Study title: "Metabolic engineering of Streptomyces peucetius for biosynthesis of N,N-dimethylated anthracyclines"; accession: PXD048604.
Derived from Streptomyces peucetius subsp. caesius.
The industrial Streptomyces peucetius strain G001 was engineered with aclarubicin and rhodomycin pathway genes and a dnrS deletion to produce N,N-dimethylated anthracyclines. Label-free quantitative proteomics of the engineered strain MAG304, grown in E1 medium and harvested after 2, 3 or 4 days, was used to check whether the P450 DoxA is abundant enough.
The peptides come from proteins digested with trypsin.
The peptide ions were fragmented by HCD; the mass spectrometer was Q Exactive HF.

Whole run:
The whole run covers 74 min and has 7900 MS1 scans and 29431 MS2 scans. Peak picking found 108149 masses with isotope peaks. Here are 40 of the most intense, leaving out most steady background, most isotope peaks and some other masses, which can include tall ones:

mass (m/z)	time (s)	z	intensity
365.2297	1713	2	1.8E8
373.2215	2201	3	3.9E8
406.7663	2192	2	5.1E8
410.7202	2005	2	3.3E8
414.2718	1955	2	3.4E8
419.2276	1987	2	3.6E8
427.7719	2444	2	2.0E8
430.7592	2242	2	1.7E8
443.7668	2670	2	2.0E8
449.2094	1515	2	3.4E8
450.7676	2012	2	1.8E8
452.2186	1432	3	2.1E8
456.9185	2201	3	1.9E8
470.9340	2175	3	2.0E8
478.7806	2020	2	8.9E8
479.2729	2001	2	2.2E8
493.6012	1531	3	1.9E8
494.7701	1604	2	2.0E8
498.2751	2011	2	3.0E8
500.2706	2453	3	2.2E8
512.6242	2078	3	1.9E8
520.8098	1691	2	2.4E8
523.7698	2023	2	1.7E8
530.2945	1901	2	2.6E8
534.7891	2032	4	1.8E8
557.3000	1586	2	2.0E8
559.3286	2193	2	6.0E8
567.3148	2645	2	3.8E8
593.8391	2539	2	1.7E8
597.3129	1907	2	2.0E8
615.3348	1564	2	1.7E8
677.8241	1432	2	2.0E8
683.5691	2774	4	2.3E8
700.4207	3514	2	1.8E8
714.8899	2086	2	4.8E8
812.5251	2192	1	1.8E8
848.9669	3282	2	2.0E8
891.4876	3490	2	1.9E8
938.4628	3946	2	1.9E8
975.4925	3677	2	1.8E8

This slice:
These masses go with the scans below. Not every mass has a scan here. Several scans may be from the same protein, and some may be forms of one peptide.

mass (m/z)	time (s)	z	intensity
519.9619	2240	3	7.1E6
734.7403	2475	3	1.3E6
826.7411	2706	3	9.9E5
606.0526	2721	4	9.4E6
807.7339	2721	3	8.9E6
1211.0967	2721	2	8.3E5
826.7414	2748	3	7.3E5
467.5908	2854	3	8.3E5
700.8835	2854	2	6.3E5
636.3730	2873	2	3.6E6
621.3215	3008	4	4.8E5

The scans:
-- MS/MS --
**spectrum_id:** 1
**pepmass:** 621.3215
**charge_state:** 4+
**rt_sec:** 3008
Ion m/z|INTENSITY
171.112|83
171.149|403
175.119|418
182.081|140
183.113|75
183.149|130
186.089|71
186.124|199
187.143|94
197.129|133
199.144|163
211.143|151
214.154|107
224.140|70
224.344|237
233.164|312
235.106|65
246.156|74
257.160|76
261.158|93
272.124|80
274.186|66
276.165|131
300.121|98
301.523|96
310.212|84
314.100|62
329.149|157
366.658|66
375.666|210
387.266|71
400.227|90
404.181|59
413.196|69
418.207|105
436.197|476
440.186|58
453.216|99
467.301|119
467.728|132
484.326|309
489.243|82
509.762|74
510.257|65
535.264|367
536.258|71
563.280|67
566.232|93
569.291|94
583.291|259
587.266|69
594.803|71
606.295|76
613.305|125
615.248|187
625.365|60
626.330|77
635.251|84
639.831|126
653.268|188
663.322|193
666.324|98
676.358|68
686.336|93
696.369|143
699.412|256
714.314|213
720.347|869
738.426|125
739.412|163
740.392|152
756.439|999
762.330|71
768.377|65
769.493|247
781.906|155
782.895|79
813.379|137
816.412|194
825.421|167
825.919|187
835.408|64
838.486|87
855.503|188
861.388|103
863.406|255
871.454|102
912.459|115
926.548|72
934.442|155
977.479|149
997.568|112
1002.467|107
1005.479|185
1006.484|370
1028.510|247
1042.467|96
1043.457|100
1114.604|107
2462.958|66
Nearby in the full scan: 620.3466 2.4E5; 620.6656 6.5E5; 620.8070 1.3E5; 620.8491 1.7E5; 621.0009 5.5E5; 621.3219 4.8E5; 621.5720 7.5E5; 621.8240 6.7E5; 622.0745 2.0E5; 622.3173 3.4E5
Likeliest peptide: FLDAGDRGPVHLLGNSLGGAVC[+57.0215]TR
Confidence: 98%
Annotated peaks: 720.347 (y7), 436.197 (y3), 175.119 (y1), 535.264 (y4), 233.164 (a2), 583.291 (b11 2+), 1028.510 (b10), 816.412 (y8-NH3), 663.322 (y6), 825.919 (b16 2+ M+1), 825.421 (b16 2+), 781.906 (b15 2+), 696.369 (b13 2+), 276.165 (y2), 639.831 (b12 2+), 261.158 (b2), 626.330 (b19 3+), 606.295 (y5), 186.089 (internal-GGA)
Probable second peptide in the scan: MRYDSPLAAVGNTPLVR [z=3] - 274.186 (y2), 484.326 (y4), 653.268 (b5), 699.412 (y6), 756.439 (y7), 855.503 (y8), 863.406 (b7), 934.442 (b8), 1005.479 (b9)

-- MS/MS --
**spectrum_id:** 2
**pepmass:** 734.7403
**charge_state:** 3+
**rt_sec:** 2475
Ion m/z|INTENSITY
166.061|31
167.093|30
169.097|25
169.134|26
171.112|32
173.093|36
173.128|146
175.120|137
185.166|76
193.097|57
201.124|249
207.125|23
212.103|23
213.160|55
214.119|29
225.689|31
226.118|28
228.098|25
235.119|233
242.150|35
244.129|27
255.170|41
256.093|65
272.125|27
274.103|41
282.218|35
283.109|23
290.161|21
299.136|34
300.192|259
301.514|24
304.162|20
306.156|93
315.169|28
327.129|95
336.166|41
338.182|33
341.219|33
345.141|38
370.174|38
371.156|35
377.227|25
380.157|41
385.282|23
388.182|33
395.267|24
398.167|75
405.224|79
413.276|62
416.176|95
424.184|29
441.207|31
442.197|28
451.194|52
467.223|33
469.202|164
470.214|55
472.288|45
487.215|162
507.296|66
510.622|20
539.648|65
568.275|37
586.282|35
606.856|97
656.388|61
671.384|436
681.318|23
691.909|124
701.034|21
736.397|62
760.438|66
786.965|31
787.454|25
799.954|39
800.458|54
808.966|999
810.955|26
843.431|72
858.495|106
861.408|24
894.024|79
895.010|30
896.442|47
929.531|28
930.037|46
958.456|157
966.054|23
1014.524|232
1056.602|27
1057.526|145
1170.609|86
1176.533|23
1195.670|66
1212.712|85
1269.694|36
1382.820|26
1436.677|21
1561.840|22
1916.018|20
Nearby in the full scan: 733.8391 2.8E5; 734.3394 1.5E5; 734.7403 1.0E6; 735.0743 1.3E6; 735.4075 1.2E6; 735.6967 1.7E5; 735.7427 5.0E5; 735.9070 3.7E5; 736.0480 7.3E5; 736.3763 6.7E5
Likeliest peptide: N[+0.9840]GTAAAVPHAVPTATTLRPLSR
Confidence: 98%
Annotated peaks: 808.966 (y15 2+), 201.124 (internal-LS), 235.119 (internal-PH), 469.202 (b6-H2O), 487.215 (b6), 173.128 (internal-LS-CO), 175.120 (y1), 691.909 (y13 2+), 858.495 (y16 2+), 606.856 (y11 2+), 416.176 (b5), 327.129 (b4-H2O), 306.156 (internal-PHA), 1212.712 (y11), 894.024 (y17 2+), 405.224 (internal-AVPH), 398.167 (b5-H2O), 1195.670 (y11-NH3), 760.438 (y14 2+), 256.093 (b3-H2O), 656.388 (y12 2+), 800.458 (y15-NH3 2+), 930.037 (y18 2+ M+1), 472.288 (y4), 274.103 (b3), 799.954 (y15-H2O 2+), 345.141 (b4), 568.275 (b7-H2O), 173.093 (internal-TA), 586.282 (b7), 242.150 (internal-AAV), 388.182 (a5), 171.112 (internal-AV), 214.119 (internal-AAA), 929.531 (y18 2+), 226.118 (internal-TAA-H2O), 315.169 (internal-TAAA), 244.129 (internal-TAA), 1382.820 (y13), 207.125 (internal-PH-CO)

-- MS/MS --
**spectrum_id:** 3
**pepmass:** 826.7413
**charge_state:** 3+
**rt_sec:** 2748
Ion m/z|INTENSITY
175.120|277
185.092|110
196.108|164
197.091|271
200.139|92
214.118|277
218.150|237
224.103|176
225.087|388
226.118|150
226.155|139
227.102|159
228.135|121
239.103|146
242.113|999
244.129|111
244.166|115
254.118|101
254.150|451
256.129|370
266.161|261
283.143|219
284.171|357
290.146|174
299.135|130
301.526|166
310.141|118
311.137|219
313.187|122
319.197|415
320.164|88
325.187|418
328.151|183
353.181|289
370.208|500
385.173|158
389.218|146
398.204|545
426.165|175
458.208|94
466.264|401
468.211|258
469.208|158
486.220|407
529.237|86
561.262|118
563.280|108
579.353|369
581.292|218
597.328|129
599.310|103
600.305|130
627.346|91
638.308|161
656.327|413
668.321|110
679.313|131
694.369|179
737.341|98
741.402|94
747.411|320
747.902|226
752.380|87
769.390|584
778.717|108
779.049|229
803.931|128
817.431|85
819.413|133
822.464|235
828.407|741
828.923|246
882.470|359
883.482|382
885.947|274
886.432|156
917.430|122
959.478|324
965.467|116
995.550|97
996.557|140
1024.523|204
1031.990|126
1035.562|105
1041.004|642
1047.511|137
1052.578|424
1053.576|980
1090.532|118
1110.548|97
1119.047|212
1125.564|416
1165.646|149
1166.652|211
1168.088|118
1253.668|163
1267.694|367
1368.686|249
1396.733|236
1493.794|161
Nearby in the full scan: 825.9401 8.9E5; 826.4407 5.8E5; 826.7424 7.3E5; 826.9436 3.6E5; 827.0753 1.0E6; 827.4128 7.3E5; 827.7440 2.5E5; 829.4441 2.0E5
Likeliest peptide: [+57.0215]-SPGVYFDSSIDKTSDKDIFTAK
Confidence: 65%
Annotated peaks: 242.113 (b2), 1041.004 (y18 2+), 398.204 (b4), 370.208 (a4), 254.150 (internal-PGV), 1125.564 (y10), 319.197 (y3), 466.264 (y4), 579.353 (y5), 959.478 (y17 2+), 214.118 (a2), 885.947 (y16 2+), 1368.686 (y12), 218.150 (y2), 822.464 (y7), 779.049 (y21 3+ M+1), 1119.047 (y20 2+), 1024.523 (y9), 694.369 (y6), 224.103 (b2-H2O), 426.165 (internal-YFD), 1253.668 (y11), 819.413 (y15-H2O 2+), 299.135 (b3), 1031.990 (y18-H2O 2+), 1090.532 (y19 2+), 561.262 (b5), 668.321 (b12-H2O 2+), 778.717 (y21 3+), 1110.548 (y20-NH3 2+), 741.402 (y13 2+), 200.139 (y2-H2O), 627.346 (y11 2+)

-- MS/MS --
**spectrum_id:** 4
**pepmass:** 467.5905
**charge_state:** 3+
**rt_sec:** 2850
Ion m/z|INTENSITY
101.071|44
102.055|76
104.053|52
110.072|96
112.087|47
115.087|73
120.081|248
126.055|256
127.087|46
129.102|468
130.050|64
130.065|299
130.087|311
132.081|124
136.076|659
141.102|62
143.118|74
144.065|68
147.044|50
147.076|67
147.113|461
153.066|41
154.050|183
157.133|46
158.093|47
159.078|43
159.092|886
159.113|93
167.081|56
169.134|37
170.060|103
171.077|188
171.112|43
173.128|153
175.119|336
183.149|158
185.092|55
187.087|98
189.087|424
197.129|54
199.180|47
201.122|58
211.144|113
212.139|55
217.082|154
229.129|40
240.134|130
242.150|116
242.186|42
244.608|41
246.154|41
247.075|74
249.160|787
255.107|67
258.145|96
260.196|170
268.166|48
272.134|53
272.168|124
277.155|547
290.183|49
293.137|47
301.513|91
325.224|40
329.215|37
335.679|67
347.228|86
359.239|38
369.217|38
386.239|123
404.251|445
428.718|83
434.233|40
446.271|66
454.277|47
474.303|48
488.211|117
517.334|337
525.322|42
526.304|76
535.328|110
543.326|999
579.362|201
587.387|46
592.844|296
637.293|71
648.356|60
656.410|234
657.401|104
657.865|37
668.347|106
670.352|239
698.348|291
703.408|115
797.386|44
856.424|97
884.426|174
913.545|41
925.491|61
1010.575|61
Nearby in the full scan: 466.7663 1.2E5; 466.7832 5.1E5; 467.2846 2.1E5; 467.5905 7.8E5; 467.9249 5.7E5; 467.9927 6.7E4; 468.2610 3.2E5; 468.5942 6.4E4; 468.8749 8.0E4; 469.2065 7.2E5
Likeliest peptide: SEDRPLWLGSLK
Confidence: 99%
Annotated peaks: 159.092 (Imm-W), 129.102 (y1-H2O), 147.113 (y1), 404.251 (y4), 189.087 (a2), 517.334 (y5), 130.087 (y1-NH3), 592.844 (y10 2+), 698.348 (b6), 670.352 (a6), 884.426 (b7), 260.196 (y2), 217.082 (b2), 240.134 (internal-LGS-H2O), 386.239 (y4-H2O), 488.211 (b4), 703.408 (y6), 535.328 (y9 2+), 258.145 (internal-LGS), 347.228 (y3), 102.055 (Imm-E), 648.356 (y11-H2O 2+), 112.087 (Imm-R-NH3), 293.137 (b5 2+), 242.186 (y2-H2O), 913.545 (y8), 244.608 (b4 2+), 329.215 (y3-H2O)
Probable second peptide in the scan: YLIPSLAR [z=2] - 175.119 (y1), 246.154 (y2), 277.155 (b2), 359.239 (y3), 446.271 (y4), 543.326 (y5), 656.410 (y6)

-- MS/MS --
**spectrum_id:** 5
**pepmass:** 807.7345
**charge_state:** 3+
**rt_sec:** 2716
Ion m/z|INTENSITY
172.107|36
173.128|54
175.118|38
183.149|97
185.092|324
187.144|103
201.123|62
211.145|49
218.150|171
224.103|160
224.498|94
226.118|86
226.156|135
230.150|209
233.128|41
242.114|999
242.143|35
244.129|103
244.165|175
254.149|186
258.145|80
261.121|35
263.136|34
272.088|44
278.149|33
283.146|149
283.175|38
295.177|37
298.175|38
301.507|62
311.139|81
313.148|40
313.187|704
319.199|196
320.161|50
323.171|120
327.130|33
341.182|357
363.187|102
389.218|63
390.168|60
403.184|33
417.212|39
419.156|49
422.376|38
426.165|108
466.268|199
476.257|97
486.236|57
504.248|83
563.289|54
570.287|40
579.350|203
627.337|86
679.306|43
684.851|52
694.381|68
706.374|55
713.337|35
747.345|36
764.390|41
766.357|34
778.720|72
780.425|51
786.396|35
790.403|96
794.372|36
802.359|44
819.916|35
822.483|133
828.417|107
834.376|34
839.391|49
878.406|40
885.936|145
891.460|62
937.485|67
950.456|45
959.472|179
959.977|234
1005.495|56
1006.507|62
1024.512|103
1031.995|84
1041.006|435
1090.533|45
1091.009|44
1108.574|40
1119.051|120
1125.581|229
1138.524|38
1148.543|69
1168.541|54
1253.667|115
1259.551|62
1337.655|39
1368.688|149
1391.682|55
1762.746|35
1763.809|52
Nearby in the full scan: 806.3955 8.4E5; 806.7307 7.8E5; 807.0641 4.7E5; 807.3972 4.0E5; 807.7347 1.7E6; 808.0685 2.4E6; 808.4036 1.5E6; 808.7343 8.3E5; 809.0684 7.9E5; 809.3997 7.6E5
Likeliest peptide: SPGVYFDSSIDKTSDKDIFTAK
Confidence: 99%
Annotated peaks: 242.114 (b3), 313.187 (a4), 1041.006 (y18 2+), 341.182 (b4), 185.092 (b2), 959.977 (y17 2+ M+1), 1125.581 (y10), 230.150 (internal-KT), 579.350 (y5), 466.268 (y4), 319.199 (y3), 254.149 (internal-PGV), 959.472 (y17 2+), 218.150 (y2), 224.103 (b3-H2O), 283.146 (internal-YF-CO), 1368.688 (y12), 885.936 (y16 2+), 822.483 (y7), 323.171 (b4-H2O), 1119.051 (y20 2+), 1253.667 (y11), 426.165 (internal-YFD), 828.417 (y15 2+), 1024.512 (y9), 244.129 (internal-DK), 627.337 (y11 2+), 1031.995 (y18-H2O 2+), 504.248 (b5), 311.139 (internal-YF), 778.720 (y21 3+), 694.381 (y6), 937.485 (y8), 201.123 (y2-NH3), 1006.507 (y9-H2O), 486.236 (b5-H2O), 563.289 (y10 2+), 684.851 (y12 2+), 320.161 (internal-GVY), 950.456 (y17-H2O 2+), 1090.533 (y19 2+), 679.306 (internal-PGVYFD), 417.212 (internal-PGVY), 819.916 (y15-NH3 2+), 263.136 (internal-VY), 403.184 (internal-DSSI)

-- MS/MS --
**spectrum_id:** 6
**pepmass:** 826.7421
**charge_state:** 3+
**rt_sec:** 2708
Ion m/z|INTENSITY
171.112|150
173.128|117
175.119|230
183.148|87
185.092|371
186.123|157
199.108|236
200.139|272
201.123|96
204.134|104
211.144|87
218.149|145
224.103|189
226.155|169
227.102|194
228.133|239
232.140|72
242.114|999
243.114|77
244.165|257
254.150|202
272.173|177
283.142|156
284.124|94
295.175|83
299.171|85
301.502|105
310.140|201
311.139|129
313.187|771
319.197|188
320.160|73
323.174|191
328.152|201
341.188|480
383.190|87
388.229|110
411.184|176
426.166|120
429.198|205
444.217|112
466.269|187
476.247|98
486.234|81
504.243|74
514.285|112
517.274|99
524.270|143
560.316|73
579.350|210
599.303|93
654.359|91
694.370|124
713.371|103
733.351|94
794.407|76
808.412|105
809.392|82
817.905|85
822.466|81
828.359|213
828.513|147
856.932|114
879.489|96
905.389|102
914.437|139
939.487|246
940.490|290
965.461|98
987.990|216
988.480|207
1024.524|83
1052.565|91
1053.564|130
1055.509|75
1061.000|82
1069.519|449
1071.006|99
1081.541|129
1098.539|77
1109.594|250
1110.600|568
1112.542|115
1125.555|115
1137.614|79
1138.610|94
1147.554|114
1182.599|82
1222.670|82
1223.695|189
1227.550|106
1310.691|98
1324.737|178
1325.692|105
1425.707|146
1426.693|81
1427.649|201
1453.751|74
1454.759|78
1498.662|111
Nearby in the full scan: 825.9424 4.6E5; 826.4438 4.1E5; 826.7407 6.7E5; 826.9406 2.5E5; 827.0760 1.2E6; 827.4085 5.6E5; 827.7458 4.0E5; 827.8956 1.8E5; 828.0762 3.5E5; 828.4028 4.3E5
Against scan 5, the neutral mass is about 57.02 Da heavier. Shared peaks include that scan's b3, b4, b5, y2, y3, y4, y5 and y6. Moved by the same mass: scan 5's y7 to 879.489, y9 to 1081.541, y10 to 1182.599, y11 to 1310.691, y12 to 1425.707.
Likeliest peptide: SPGVYFDSSIDKTSDK[+57.0215]DIFTAK
Confidence: 60%
Other contenders: SPGVYFDSSIDKTSD[+57.0215]KDIFTAK (10%)
These differ only in where the modification sits.
Annotated peaks for the first candidate: 242.114 (b3), 313.187 (a4), 341.188 (b4), 1069.519 (y18 2+), 185.092 (b2), 200.139 (y2-H2O), 987.990 (y17 2+), 579.350 (y5), 254.150 (internal-PGV), 323.174 (b4-H2O), 224.103 (b3-H2O), 319.197 (y3), 466.269 (y4), 1425.707 (y12), 218.149 (y2), 914.437 (y16 2+), 1081.541 (y9), 694.370 (y6), 426.166 (internal-YFD), 856.932 (y15 2+), 1147.554 (y20 2+), 713.371 (y12 2+), 476.247 (a5), 1310.691 (y11), 201.123 (y2-NH3), 879.489 (y7), 1182.599 (y10), 1061.000 (y18-NH3 2+), 486.234 (b5-H2O), 504.243 (b5), 320.160 (internal-GVY)

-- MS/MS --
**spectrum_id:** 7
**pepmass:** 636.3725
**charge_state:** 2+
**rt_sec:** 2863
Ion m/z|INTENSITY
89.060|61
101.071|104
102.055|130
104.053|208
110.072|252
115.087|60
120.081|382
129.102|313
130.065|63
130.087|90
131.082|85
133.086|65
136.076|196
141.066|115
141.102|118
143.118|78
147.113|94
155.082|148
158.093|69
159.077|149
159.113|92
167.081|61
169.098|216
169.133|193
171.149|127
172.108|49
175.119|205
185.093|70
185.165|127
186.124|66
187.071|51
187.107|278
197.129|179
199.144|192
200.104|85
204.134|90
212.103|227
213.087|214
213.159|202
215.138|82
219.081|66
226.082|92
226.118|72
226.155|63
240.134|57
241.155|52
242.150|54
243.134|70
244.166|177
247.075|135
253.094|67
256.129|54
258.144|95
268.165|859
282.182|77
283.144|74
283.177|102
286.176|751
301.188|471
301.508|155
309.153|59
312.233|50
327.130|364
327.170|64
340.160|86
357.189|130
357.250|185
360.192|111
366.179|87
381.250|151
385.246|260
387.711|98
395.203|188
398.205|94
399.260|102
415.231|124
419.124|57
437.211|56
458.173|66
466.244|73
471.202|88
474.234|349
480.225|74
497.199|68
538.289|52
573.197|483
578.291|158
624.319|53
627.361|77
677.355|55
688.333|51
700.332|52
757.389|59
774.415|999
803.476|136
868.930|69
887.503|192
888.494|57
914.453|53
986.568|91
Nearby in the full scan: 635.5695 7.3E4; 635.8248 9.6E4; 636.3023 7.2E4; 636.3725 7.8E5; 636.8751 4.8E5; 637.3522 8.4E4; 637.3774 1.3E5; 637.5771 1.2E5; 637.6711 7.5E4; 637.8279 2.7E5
Likeliest peptide: VSVVIPVYNPGK
Confidence: 99%
Protein: Glycosyltransferase (OGH68_11745, A0ABY6I7Y7)
Annotated peaks: 774.415 (y7), 268.165 (b3-H2O), 286.176 (b3), 301.188 (y3), 474.234 (internal-PVYN), 129.102 (y1-H2O), 187.107 (b2), 385.246 (b4), 169.098 (b2-H2O), 136.076 (Imm-Y), 887.503 (y8), 357.250 (a4), 578.291 (y5), 415.231 (y4), 360.192 (internal-PVY), 399.260 (internal-SVVI), 283.177 (y3-H2O), 387.711 (y7 2+), 147.113 (y1), 398.205 (y4-NH3), 159.113 (a2), 986.568 (y9), 130.087 (y1-NH3), 204.134 (y2), 627.361 (prec-H2O 2+), 186.124 (y2-H2O), 757.389 (y7-NH3), 677.355 (y6)

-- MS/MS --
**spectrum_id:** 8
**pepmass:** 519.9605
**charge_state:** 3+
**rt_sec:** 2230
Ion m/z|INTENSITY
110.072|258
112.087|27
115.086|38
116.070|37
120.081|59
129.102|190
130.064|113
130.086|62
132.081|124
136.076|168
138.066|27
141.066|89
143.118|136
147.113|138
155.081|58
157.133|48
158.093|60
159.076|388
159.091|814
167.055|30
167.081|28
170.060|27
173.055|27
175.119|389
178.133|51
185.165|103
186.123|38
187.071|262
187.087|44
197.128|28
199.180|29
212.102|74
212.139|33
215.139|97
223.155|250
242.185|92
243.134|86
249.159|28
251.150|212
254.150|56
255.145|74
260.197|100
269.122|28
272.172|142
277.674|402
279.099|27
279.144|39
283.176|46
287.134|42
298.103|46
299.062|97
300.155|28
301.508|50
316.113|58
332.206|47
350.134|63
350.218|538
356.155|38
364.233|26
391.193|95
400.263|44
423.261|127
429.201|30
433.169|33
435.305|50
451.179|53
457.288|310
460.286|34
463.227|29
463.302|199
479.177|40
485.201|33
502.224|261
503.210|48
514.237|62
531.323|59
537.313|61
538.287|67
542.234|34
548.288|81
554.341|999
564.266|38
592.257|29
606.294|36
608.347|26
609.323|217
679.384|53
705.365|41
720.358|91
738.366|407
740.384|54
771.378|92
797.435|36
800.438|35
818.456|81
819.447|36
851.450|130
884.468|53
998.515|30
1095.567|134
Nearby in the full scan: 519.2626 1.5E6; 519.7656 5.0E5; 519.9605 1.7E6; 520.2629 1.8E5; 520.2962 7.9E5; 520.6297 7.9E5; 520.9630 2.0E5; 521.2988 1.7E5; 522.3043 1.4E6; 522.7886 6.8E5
Likeliest peptide: VIHIPNSGWPGKPR
Confidence: 99%
Protein: Glycosyltransferase (OGH68_11745, A0ABY6I7Y7)
Annotated peaks: 554.341 (y5), 159.091 (Imm-W), 350.218 (b3), 277.674 (y5 2+), 175.119 (y1), 457.288 (y4), 110.072 (Imm-H), 223.155 (internal-IH-CO), 251.150 (internal-IH), 463.302 (b4), 272.172 (y2), 1095.567 (y10), 185.165 (a2), 548.288 (y10 2+), 818.456 (b8), 255.145 (y2-NH3), 212.102 (internal-PN), 537.313 (y5-NH3), 158.093 (y1-NH3), 155.081 (internal-PG), 884.468 (y8), 435.305 (a4), 332.206 (b3-H2O), 283.176 (internal-PGK), 400.263 (y3), 356.155 (internal-PNSG), 186.123 (internal-GK), 797.435 (y7), 800.438 (b8-H2O), 542.234 (internal-PNSGW), 998.515 (y9), 112.087 (Imm-R-NH3), 364.233 (internal-IHI)
Probable second peptide in the scan: DAIEADYLK [z=2] - 147.113 (y1), 187.071 (b2), 260.197 (y2), 300.155 (b3), 423.261 (y3), 429.201 (b4), 538.287 (y4), 609.323 (y5), 738.366 (y6), 851.450 (y7)

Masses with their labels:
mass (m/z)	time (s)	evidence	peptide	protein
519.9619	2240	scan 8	VIHIPNSGWPGKPR	Glycosyltransferase (A0ABY6I7Y7)
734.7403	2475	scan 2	N[+0.9840]GTAAAVPHAVPTATTLRPLSR	-
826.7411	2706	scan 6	SPGVYFDSSIDKTSDK[+57.0215]DIFTAK (uncertain)	-
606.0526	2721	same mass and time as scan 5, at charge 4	SPGVYFDSSIDKTSDKDIFTAK	-
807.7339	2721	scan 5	SPGVYFDSSIDKTSDKDIFTAK	-
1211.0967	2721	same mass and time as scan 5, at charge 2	SPGVYFDSSIDKTSDKDIFTAK	-
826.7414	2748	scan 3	[+57.0215]-SPGVYFDSSIDKTSDKDIFTAK (uncertain)	-
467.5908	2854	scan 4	SEDRPLWLGSLK	-
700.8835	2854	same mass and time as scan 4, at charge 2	SEDRPLWLGSLK	-
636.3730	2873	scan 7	VSVVIPVYNPGK	Glycosyltransferase (A0ABY6I7Y7)
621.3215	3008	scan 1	FLDAGDRGPVHLLGNSLGGAVC[+57.0215]TR	-

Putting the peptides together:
- Scans 7 and 8: 2 peptides of Glycosyltransferase (OGH68_11745, A0ABY6I7Y7). These scans cover residues 5-16 and 64-77 of its 691 residues.